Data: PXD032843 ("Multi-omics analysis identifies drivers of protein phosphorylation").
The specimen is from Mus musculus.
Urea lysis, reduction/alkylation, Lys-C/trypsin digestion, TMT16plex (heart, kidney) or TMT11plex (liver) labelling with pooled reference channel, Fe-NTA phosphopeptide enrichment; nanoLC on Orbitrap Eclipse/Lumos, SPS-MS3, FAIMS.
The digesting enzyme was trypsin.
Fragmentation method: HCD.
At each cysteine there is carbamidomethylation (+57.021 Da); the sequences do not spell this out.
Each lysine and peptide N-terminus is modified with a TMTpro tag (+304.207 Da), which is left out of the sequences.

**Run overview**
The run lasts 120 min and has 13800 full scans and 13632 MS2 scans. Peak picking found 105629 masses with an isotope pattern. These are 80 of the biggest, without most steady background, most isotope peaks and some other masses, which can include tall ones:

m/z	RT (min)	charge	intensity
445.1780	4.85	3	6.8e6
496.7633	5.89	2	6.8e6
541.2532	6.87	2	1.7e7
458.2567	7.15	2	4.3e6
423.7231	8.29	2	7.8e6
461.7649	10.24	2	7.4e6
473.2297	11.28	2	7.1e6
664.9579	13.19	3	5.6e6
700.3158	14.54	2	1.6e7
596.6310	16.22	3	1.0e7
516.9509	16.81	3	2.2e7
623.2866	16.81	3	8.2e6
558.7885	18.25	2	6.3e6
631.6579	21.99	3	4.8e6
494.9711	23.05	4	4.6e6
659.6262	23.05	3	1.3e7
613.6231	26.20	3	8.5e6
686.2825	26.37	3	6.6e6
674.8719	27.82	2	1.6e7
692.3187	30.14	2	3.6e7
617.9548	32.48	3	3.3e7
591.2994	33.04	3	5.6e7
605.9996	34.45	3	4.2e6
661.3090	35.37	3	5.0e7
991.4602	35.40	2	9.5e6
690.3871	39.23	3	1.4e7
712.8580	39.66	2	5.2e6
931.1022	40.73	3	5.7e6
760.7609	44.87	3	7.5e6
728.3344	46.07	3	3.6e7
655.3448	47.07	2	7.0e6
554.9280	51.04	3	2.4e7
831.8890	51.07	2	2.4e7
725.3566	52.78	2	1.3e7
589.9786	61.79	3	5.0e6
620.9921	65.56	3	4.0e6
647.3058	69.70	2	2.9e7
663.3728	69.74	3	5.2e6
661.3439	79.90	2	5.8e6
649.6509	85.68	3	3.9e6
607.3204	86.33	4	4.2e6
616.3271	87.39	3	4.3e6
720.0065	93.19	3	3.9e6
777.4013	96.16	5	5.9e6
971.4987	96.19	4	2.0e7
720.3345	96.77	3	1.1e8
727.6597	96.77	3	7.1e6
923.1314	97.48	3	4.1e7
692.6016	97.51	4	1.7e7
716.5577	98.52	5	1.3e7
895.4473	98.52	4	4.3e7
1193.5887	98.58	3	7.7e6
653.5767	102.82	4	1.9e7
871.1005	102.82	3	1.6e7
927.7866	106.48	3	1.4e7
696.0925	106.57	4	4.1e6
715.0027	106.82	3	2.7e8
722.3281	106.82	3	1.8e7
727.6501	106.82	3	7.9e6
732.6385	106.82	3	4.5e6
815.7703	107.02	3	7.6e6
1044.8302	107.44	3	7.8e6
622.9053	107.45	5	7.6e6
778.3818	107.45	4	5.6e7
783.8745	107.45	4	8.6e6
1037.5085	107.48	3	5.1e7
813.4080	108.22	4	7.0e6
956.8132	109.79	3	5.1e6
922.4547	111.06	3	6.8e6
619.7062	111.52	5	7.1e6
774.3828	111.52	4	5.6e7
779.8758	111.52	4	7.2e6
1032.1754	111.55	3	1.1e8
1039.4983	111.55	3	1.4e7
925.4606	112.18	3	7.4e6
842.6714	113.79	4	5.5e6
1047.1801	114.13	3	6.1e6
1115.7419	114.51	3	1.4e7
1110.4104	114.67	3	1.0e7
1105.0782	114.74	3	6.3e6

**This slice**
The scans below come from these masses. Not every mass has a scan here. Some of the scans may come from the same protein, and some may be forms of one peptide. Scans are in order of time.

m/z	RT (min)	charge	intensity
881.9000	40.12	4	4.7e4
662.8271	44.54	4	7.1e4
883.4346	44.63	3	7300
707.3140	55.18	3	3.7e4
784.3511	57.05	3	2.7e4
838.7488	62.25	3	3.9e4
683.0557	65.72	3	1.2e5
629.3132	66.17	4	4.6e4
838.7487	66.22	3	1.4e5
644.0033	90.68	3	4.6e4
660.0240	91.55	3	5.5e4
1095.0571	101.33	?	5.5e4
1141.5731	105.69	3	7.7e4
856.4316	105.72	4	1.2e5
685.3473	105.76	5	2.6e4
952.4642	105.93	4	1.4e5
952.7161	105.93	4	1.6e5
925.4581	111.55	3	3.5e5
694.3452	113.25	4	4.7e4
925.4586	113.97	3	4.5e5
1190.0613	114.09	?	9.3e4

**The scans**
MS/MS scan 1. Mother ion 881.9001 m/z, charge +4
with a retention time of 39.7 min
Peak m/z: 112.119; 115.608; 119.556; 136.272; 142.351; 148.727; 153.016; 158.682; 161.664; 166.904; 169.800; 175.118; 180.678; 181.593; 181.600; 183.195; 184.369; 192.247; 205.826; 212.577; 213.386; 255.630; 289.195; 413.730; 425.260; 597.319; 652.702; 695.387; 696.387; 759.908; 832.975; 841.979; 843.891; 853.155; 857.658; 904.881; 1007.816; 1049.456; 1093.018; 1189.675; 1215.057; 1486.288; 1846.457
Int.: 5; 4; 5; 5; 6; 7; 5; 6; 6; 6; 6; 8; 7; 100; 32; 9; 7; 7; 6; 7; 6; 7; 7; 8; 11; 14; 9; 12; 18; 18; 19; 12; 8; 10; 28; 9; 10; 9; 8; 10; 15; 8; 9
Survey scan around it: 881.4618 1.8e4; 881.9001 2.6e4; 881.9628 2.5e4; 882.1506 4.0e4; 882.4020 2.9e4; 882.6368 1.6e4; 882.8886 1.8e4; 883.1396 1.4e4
Peptide: EYVNSTSEES[Phospho]HDEDEIRPVQQQDLHR - possible; EYVNSTS[Phospho]EESHDEDEIRPVQQQDLHR - unlikely; EYVNS[Phospho]TSEESHDEDEIRPVQQQDLHR - unlikely
Positional isomers that this scan does not fully resolve.
From: Outer mitochondrial transmembrane helix translocase (Atad1, Q9D5T0)
Marked peaks (best match): {"175.12": "y1", "425.26": "y3", "597.32": "b2", "695.39": "y11^2", "696.39": "b3", "759.91": "y12^2", "1215.06": "y20-98^2"}

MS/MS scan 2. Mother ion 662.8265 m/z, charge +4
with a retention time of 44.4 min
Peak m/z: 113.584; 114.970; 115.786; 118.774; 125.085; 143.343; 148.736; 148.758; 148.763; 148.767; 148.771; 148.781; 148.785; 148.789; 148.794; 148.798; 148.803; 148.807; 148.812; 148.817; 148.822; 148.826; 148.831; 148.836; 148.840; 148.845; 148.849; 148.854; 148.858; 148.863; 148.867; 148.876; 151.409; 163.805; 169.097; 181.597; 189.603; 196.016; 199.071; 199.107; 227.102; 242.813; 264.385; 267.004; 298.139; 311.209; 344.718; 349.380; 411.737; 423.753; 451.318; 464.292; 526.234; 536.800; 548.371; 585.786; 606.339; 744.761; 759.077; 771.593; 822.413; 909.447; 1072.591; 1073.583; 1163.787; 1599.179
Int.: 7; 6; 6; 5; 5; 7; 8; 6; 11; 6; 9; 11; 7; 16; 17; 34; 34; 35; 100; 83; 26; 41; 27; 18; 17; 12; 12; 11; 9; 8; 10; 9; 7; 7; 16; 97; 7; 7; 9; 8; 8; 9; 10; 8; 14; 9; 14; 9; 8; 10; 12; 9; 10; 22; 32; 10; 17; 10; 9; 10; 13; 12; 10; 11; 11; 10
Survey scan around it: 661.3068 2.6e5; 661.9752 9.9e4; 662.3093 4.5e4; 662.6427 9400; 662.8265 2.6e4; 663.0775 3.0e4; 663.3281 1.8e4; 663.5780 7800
Peptide: AETSESSGSAPAVPEASAS[Phospho]PK - probable
From: Methyl-CpG-binding protein 2 (Mecp2, Q9Z2D6)
Marked peaks: {"344.72": "y4-98^2", "423.75": "y6-98^2", "451.32": "y1", "536.80": "y8-98^2", "548.37": "y2", "585.79": "y8^2", "606.34": "b3", "822.41": "b5", "909.45": "b6", "1072.59": "y8-98"}

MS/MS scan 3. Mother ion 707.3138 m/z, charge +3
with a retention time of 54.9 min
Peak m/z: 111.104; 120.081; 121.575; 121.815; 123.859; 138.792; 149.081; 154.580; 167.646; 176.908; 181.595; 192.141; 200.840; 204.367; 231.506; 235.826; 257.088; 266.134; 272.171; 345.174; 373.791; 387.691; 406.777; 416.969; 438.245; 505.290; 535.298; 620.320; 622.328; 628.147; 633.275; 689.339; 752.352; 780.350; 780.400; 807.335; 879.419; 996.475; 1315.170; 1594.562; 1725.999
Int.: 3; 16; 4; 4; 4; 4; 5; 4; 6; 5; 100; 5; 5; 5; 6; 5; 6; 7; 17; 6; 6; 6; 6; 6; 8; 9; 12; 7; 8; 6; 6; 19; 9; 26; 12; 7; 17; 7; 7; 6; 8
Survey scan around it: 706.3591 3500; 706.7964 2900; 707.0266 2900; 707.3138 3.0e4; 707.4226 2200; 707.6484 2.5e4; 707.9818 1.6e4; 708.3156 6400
Peptide: EADCVFTDASSPPS[Phospho]PR - confident
From: Roundabout homolog 4 (Robo4, Q8C310)
Marked peaks: {"120.08": "immonium F", "272.17": "y2", "438.25": "y4-98", "505.29": "b2", "535.30": "y5-98", "620.32": "b3", "622.33": "y6-98", "633.28": "y5", "752.35": "a4", "780.35": "b4", "780.40": "y8-98", "807.34": "y7", "879.42": "b5", "996.48": "y10-98"}

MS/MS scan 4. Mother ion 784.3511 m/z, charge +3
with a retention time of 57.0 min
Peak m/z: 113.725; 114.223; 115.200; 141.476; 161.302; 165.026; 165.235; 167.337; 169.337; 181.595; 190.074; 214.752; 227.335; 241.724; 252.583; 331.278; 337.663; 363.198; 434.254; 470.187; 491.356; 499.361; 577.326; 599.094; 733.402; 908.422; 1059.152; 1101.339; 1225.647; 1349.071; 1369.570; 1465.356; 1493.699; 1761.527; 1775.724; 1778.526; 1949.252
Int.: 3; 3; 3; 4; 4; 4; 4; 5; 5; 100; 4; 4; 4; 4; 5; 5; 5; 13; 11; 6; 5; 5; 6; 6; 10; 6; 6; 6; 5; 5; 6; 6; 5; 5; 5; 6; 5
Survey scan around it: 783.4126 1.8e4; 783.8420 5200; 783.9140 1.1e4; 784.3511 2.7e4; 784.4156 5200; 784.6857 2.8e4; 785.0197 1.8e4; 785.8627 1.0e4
Peptide: ELGESEGLS[Phospho]DDEETISTR - unlikely; ELGES[Phospho]EGLSDDEETISTR - unlikely
Positional isomers that this scan does not fully resolve.
From: Isoform Mu7 of Ankyrin-1 (Ank1, Q02357-7), if the peptide is right
Marked peaks (best match): {"363.20": "y3", "434.25": "b1", "577.33": "y5", "733.40": "b4"}

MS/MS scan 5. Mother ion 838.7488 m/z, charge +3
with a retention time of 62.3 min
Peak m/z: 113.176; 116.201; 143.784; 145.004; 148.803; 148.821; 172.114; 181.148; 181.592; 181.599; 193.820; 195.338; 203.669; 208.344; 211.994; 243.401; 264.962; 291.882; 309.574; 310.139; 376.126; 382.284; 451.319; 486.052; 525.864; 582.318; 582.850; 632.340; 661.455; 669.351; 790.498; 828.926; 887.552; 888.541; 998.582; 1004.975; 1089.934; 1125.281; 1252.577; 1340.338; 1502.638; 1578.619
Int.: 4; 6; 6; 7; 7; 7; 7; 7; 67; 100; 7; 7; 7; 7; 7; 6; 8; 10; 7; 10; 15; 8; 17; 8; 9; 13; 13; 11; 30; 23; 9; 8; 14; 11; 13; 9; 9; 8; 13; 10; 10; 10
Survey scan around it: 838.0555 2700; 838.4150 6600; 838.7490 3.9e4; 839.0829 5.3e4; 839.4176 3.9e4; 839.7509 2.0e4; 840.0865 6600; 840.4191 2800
Peptide: GGYSPQEGGDPPT[Phospho]PEPLK - probable
From: Caveolae-associated protein 4 (Cavin4, A2AMM0)
Marked peaks: {"310.14": "internal-DPP", "376.13": "internal-PPT[Phospho]", "451.32": "y1", "582.32": "b3", "582.85": "y8-98^2", "661.46": "y3", "669.35": "b4", "790.50": "y4", "887.55": "y5", "1252.58": "b10"}

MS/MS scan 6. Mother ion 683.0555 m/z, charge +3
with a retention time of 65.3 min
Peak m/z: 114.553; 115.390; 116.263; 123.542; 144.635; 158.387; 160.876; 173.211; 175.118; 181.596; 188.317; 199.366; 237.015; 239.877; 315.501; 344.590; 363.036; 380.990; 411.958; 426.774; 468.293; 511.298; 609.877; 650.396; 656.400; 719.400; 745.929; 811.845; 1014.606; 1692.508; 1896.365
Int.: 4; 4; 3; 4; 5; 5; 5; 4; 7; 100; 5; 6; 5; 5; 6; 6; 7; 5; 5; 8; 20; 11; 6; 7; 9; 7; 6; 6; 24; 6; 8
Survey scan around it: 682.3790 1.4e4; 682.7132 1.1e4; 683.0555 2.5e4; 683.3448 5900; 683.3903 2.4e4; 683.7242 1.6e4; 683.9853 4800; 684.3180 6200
Peptide: KDT[Phospho]PPPLVPPAAR - probable
From: Methylosome protein WDR77 (Wdr77, Q99J09)
Marked peaks: {"175.12": "y1", "426.77": "b2^2", "468.29": "b3-98^2", "511.30": "y5", "650.40": "p-98^3", "719.40": "b7^2", "1014.61": "y10"}

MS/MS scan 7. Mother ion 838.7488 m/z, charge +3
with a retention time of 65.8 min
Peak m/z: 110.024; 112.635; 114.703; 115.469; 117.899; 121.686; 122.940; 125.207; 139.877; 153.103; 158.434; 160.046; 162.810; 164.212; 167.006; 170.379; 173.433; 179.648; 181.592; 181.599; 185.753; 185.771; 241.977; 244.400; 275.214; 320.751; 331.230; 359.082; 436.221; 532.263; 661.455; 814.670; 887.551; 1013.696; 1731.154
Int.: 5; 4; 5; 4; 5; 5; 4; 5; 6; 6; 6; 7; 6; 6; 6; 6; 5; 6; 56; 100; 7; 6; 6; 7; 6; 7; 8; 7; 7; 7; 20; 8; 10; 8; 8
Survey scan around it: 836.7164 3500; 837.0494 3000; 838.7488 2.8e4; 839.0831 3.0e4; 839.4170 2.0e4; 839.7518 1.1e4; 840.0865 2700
Peptide: GGYS[Phospho]PQEGGDPPTPEPLK - possible; GGY[Phospho]SPQEGGDPPTPEPLK - unlikely
Positional isomers that this scan does not fully resolve.
From: Caveolae-associated protein 4 (Cavin4, A2AMM0), if the peptide is right
Marked peaks (best match): {"331.23": "y3^2", "661.46": "y3", "887.55": "y5"}

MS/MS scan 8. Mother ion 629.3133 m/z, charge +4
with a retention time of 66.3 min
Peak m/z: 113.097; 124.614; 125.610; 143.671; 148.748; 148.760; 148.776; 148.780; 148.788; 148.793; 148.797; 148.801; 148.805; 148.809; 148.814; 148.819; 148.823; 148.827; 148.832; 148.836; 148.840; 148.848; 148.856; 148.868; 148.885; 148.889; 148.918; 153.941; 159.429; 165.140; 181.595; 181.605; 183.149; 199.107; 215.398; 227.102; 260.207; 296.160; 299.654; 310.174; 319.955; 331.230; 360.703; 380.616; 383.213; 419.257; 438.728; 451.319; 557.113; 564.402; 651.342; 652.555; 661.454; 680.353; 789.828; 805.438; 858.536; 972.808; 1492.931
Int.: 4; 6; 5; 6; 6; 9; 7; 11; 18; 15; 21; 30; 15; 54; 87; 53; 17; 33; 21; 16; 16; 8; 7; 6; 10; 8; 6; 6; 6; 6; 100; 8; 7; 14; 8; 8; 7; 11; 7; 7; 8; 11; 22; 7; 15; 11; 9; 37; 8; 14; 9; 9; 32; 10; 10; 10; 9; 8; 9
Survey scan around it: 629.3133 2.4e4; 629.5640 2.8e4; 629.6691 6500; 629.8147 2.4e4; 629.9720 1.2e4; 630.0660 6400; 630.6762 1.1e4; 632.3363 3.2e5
Peptide: GGYS[Phospho]PQEGGDPPTPEPLK - probable
From: Caveolae-associated protein 4 (Cavin4, A2AMM0)
Marked peaks: {"331.23": "y3^2", "419.26": "b2", "451.32": "y1", "564.40": "y2", "651.34": "b4-98", "661.45": "y3"}

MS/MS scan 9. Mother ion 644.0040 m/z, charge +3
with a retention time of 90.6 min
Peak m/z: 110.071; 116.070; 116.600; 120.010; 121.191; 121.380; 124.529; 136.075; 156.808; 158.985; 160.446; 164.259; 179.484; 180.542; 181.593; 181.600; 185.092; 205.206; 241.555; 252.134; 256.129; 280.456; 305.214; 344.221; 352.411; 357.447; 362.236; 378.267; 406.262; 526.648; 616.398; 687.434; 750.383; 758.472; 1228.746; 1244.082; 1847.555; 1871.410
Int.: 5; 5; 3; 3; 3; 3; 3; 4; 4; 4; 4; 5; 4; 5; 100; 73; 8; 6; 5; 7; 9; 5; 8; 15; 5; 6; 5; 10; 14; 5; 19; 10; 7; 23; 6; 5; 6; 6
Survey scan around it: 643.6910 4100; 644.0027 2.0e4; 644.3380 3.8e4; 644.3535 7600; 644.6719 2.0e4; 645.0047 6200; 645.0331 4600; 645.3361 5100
Peptide: TPLAALGGPGPAPTAAS[Phospho]P - probable
From: Castor zinc finger 1 (Casz1, B1AS46)
Marked peaks: {"116.07": "y1", "185.09": "y2-98", "252.13": "internal-PGP", "256.13": "y3-98", "305.21": "intact tag", "378.27": "a1", "406.26": "b1", "616.40": "b3", "687.43": "b4", "750.38": "y9-98", "758.47": "b5"}

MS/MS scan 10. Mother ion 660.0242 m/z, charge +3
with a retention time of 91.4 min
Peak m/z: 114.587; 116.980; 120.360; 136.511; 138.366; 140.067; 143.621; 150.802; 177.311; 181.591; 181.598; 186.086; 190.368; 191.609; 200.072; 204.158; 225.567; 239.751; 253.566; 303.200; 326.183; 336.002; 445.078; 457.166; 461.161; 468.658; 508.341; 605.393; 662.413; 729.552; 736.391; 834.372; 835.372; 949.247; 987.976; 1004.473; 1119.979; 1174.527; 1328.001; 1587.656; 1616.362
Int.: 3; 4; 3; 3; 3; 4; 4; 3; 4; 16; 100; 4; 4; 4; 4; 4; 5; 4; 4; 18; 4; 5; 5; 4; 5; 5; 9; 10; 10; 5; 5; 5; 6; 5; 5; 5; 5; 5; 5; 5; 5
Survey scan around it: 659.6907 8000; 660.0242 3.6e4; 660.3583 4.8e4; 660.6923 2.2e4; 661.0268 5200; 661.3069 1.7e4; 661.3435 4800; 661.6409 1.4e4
Peptide: SFT[Phospho]GGLGQLAGPGK - possible; S[Phospho]FTGGLGQLAGPGK - unlikely
Positional isomers that this scan does not fully resolve.
From: TSC22 domain family protein 4 (Tsc22d4, Q9EQN3)
Marked peaks (best match): {"303.20": "y3^2", "508.34": "y2", "605.39": "y3", "662.41": "y4", "736.39": "b5-98", "834.37": "b5", "1004.47": "b7"}

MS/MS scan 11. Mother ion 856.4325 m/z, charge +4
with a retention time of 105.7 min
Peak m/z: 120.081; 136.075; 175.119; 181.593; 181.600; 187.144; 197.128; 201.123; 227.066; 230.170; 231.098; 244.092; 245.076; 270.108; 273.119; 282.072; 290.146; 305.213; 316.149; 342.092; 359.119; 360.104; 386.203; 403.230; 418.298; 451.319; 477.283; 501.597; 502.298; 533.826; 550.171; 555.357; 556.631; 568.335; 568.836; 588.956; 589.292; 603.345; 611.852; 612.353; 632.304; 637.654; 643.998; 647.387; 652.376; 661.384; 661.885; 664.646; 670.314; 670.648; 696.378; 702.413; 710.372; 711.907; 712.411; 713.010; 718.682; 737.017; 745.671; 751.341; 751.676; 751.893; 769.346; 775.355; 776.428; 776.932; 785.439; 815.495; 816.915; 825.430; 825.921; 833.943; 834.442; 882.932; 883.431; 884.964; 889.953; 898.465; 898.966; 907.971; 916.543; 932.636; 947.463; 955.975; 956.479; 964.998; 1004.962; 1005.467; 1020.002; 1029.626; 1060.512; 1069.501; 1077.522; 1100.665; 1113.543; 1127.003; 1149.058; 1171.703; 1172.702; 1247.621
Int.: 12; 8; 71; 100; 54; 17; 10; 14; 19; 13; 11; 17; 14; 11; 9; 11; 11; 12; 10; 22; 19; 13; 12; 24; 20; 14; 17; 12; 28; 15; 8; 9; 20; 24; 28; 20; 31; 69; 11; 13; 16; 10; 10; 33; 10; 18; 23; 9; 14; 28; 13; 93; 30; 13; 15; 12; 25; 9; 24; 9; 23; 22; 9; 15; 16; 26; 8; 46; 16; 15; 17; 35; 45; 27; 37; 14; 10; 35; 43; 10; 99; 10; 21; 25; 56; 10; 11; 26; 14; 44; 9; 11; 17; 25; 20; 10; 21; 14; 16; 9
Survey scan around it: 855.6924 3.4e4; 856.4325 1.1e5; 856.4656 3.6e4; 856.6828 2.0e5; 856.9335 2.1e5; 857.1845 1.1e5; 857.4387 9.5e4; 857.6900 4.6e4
Peptide: IHQNRLS[Phospho]SVTEDEDQDAALTIVTVLDR - probable; IHQNRLSS[Phospho]VTEDEDQDAALTIVTVLDR - unlikely
Positional isomers that this scan does not fully resolve.
From: Caveolae-associated protein 4 (Cavin4, A2AMM0)
Marked peaks (best match): {"175.12": "y1", "201.12": "internal-VT", "227.07": "internal-ED-18", "231.10": "internal-TE", "244.09": "internal-DQ", "245.08": "internal-ED", "273.12": "y2-17", "290.15": "y2", "305.21": "intact tag", "342.09": "internal-DED-18", "359.12": "internal-DQD", "360.10": "internal-DED", "386.20": "y3-17", "403.23": "y3", "418.30": "b1", "477.28": "b5^2", "502.30": "y4", "533.83": "b6^2", "555.36": "b2", "568.34": "b7-98^2", "568.84": "b7-98^2 isotope", "588.96": "b12^3", "589.29": "b12^3 isotope", "603.35": "y5", "611.85": "b8-98^2", "612.35": "b8-98^2 isotope", "661.38": "b9-98^2", "661.89": "b9-98^2 isotope", "670.31": "b14^3", "670.65": "b14^3 isotope", "702.41": "y6", "710.37": "b9^2", "711.91": "b10-98^2", "712.41": "b10-98^2 isotope", "751.34": "b16^3", "751.68": "b16^3 isotope", "751.89": "b10-18^2", "776.43": "b11-98^2", "776.93": "b11-98^2 isotope", "815.50": "y7", "833.94": "b12-98^2", "834.44": "b12-98^2 isotope", "882.93": "b12^2", "883.43": "b12^2 isotope", "898.47": "b13-98^2", "898.97": "b13-98^2 isotope", "916.54": "y8", "955.98": "b14-98^2", "956.48": "b14-98^2 isotope", "1004.96": "b14^2", "1020.00": "b15-98^2", "1029.63": "y9", "1077.52": "b16-98^2", "1100.67": "y10", "1171.70": "y11", "1172.70": "y11 isotope"}

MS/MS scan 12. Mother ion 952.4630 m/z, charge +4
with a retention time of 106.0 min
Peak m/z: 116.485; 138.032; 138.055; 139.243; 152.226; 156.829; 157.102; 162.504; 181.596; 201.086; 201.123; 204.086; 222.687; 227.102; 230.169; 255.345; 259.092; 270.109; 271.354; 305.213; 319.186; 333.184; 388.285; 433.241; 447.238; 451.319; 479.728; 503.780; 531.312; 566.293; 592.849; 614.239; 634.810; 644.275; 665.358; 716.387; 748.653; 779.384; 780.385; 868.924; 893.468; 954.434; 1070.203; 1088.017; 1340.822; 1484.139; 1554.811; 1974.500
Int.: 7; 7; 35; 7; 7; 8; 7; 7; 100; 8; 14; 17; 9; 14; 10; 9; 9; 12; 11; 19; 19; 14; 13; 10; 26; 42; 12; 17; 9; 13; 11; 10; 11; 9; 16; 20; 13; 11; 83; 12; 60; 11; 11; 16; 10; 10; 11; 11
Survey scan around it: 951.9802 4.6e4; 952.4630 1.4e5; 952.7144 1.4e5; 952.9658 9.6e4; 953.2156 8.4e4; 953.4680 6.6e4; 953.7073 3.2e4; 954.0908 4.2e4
Peptide: GM[Oxidation]GVDIISGSLALGPIHEFHSDEFS[Phospho]ETEK - possible; GM[Oxidation]GVDIISGSLALGPIHEFHS[Phospho]DEFSETEK - unlikely; GM[Oxidation]GVDIISGSLALGPIHEFHSDEFSET[Phospho]EK - unlikely
Positional isomers that this scan does not fully resolve.
From: Caveolae-associated protein 4 (Cavin4, A2AMM0)
Marked peaks (best match): {"305.21": "intact tag", "451.32": "y1", "566.29": "b3", "665.36": "b4", "716.39": "b5-64", "780.39": "b5", "893.47": "b6", "954.43": "y13-98^2", "1088.02": "y16-98^2"}

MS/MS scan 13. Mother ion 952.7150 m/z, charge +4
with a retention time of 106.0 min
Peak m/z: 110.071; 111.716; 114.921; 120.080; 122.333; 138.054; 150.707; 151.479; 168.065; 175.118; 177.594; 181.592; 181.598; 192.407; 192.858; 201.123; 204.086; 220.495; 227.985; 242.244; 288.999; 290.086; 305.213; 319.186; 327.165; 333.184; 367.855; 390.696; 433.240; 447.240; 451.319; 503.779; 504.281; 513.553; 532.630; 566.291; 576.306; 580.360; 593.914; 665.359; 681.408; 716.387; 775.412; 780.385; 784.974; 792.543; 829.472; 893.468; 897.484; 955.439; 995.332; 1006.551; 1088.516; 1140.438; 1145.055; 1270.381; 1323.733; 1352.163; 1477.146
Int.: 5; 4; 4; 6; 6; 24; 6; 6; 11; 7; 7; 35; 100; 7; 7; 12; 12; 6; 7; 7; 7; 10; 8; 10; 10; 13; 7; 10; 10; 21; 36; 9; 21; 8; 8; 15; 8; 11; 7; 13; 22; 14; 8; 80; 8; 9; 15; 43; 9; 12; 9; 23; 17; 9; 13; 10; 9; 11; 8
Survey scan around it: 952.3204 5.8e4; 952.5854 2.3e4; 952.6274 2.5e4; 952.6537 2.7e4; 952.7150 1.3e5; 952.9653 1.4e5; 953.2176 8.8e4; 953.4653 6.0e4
Peptide: GM[Oxidation]GVDIISGS[Phospho]LALGPIHEFHSDEFSETEK at M+1 - possible; GM[Oxidation]GVDIISGSLALGPIHEFHS[Phospho]DEFSETEK at M+1 - unlikely; GM[Oxidation]GVDIIS[Phospho]GSLALGPIHEFHSDEFSETEK at M+1 - unlikely
Positional isomers that this scan does not fully resolve.
From: Caveolae-associated protein 4 (Cavin4, A2AMM0)
Marked peaks (best match): {"110.07": "immonium H", "120.08": "immonium F", "305.21": "intact tag", "451.32": "y1", "566.29": "b3", "580.36": "y2", "665.36": "b4", "681.41": "y3", "716.39": "b5-64", "780.39": "b5", "829.47": "b6-64", "893.47": "b6", "897.48": "y5", "1006.55": "b7", "1088.52": "y16-17^2", "1145.06": "y17-17^2", "1352.16": "y22-98^2"}

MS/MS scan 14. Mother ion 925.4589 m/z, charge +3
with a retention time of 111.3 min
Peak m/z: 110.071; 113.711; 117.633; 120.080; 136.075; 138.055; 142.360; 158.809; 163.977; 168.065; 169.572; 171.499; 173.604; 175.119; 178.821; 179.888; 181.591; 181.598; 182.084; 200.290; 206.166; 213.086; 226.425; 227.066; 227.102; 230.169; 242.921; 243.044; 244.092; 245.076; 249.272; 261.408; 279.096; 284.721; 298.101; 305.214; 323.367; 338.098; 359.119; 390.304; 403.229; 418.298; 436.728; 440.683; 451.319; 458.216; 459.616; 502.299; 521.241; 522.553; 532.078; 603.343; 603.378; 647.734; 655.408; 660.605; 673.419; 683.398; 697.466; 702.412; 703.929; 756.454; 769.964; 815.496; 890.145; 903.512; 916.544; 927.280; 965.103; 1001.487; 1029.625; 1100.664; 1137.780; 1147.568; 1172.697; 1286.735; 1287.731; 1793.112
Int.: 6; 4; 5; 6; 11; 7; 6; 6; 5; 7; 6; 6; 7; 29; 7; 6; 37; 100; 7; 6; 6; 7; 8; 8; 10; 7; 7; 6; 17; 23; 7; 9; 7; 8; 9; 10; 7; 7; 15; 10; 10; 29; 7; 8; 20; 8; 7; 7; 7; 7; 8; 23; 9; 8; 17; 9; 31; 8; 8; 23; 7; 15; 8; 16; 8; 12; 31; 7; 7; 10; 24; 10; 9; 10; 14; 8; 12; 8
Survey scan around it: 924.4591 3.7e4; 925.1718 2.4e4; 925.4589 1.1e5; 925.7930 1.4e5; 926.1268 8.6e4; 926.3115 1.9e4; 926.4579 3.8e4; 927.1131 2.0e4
Against scan 11, this peptide measures about 648.35 Da lighter. The peaks in common include scan 11's y3, y4, y5, y6, y7, y8, y9 and y10.
Peptide: LSS[Phospho]VTEDEDQDAALTIVTVLDR - possible; LS[Phospho]SVTEDEDQDAALTIVTVLDR - unlikely; LSSVT[Phospho]EDEDQDAALTIVTVLDR - unlikely
Positional isomers that this scan does not fully resolve.
From: Caveolae-associated protein 4 (Cavin4, A2AMM0)
Marked peaks (best match): {"175.12": "y1", "305.21": "intact tag", "359.12": "internal-DQD", "390.30": "a1", "403.23": "y3", "418.30": "b1", "502.30": "y4", "603.34": "y5", "673.42": "b4-98", "702.41": "y6", "815.50": "y7", "903.51": "b6-98", "916.54": "y8", "1001.49": "b6", "1029.63": "y9", "1100.66": "y10", "1147.57": "b8-98", "1286.74": "y12", "1287.73": "y12 isotope"}

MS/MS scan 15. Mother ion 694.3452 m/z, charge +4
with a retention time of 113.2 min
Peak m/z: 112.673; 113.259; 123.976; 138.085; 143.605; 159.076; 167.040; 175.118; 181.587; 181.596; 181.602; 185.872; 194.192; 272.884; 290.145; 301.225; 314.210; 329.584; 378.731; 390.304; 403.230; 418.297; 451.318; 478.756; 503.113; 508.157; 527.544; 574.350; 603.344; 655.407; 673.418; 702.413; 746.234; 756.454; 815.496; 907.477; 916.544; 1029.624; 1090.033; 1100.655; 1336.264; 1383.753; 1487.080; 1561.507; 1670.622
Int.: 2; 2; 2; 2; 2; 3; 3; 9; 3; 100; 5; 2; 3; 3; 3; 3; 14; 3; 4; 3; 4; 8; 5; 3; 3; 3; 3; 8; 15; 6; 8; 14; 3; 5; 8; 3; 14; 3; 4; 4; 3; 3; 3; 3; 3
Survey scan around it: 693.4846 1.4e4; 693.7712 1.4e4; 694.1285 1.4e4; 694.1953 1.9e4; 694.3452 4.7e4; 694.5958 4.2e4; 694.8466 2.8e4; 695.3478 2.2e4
Relative to scan 11, this peptide measures about 648.35 Da lighter. Recurring here: that scan's y2, y3, y5, y6, y7, y8, y9 and y10.
Peptide: LSS[Phospho]VTEDEDQDAALTIVTVLDR - possible; LS[Phospho]SVTEDEDQDAALTIVTVLDR - possible
Positional isomers that this scan does not fully resolve.
From: Caveolae-associated protein 4 (Cavin4, A2AMM0)
Marked peaks (best match): {"175.12": "y1", "290.15": "y2", "390.30": "a1", "403.23": "y3", "418.30": "b1", "574.35": "b3-98", "603.34": "y5", "673.42": "b4-98", "702.41": "y6", "815.50": "y7", "916.54": "y8", "1029.62": "y9", "1100.66": "y10"}

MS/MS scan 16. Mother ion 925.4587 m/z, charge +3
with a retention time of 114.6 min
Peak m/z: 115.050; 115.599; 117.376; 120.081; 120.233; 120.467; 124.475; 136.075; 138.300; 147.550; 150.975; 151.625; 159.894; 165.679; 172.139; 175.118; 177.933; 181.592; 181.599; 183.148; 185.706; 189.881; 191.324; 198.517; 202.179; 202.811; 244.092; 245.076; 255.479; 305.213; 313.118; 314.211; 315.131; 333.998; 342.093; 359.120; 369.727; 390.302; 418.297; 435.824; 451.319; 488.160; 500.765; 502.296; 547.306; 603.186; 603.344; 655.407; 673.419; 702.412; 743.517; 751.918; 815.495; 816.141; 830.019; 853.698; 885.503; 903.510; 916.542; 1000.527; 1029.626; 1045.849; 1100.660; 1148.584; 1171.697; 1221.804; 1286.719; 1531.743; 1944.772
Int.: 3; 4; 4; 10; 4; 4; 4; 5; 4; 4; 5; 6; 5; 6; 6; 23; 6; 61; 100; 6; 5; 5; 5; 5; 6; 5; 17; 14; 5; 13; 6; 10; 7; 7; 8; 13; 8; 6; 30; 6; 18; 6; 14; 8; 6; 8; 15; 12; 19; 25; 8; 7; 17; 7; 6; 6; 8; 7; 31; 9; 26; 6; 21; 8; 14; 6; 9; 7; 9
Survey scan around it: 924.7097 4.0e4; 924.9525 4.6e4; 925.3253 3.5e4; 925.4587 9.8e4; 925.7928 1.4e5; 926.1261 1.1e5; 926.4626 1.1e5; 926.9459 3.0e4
Peptide: LSS[Phospho]VTEDEDQDAALTIVTVLDR - possible; LS[Phospho]SVTEDEDQDAALTIVTVLDR - unlikely; LSSVT[Phospho]EDEDQDAALTIVTVLDR - unlikely
Positional isomers that this scan does not fully resolve.
From: Caveolae-associated protein 4 (Cavin4, A2AMM0)
Marked peaks (best match): {"175.12": "y1", "305.21": "intact tag", "315.13": "internal-QDA", "359.12": "internal-DQD", "390.30": "a1", "418.30": "b1", "488.16": "internal-DEDQ", "502.30": "y4", "603.34": "y5", "673.42": "b4-98", "702.41": "y6", "815.50": "y7", "903.51": "b6-98", "916.54": "y8", "1029.63": "y9", "1100.66": "y10", "1171.70": "y11", "1286.72": "y12"}

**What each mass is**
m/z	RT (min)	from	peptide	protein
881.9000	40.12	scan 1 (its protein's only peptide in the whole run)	EYVNSTSEES[Phospho]HDEDEIRPVQQQDLHR (site uncertain)	Atad1 (rests on one peptide)
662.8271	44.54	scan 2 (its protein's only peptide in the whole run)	AETSESSGSAPAVPEASAS[Phospho]PK	Mecp2 (rests on one peptide)
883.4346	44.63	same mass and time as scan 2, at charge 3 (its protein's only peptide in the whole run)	AETSESSGSAPAVPEASAS[Phospho]PK	Mecp2 (rests on one peptide)
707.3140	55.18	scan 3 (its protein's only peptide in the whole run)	EADCVFTDASSPPS[Phospho]PR	Robo4 (rests on one peptide)
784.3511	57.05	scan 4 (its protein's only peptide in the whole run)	ELGESEGLS[Phospho]DDEETISTR (only a guess)	Ank1, if the peptide is right (rests on one peptide)
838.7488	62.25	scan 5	GGYSPQEGGDPPT[Phospho]PEPLK	Cavin4
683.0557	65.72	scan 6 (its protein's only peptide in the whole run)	KDT[Phospho]PPPLVPPAAR	Wdr77 (rests on one peptide)
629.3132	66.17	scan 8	GGYS[Phospho]PQEGGDPPTPEPLK	Cavin4
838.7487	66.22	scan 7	GGYS[Phospho]PQEGGDPPTPEPLK (only a guess)	Cavin4, if the peptide is right
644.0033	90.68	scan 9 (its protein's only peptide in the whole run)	TPLAALGGPGPAPTAAS[Phospho]P	Casz1 (rests on one peptide)
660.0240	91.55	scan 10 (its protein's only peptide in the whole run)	SFT[Phospho]GGLGQLAGPGK (site uncertain)	Tsc22d4 (rests on one peptide)
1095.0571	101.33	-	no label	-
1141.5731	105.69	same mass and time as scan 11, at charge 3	IHQNRLS[Phospho]SVTEDEDQDAALTIVTVLDR (site uncertain)	Cavin4
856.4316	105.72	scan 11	IHQNRLS[Phospho]SVTEDEDQDAALTIVTVLDR (site uncertain)	Cavin4
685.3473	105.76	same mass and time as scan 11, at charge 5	IHQNRLS[Phospho]SVTEDEDQDAALTIVTVLDR (site uncertain)	Cavin4
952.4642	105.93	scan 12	GM[Oxidation]GVDIISGSLALGPIHEFHSDEFS[Phospho]ETEK (site uncertain)	Cavin4
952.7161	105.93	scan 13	GM[Oxidation]GVDIISGS[Phospho]LALGPIHEFHSDEFSETEK at M+1 (site uncertain)	Cavin4
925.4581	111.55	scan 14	LSS[Phospho]VTEDEDQDAALTIVTVLDR (site uncertain)	Cavin4
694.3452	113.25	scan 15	LSS[Phospho]VTEDEDQDAALTIVTVLDR (site uncertain)	Cavin4
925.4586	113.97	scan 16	LSS[Phospho]VTEDEDQDAALTIVTVLDR (site uncertain)	Cavin4
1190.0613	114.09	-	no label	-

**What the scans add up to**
- Scans 5, 8, 11, 12, 13, 14, 15 and 16: 4 peptides of Caveolae-associated protein 4 (Cavin4, A2AMM0). These scans cover residues 13-39, 289-317 and 322-339 of its 362 residues. Scan 7 may belong here too.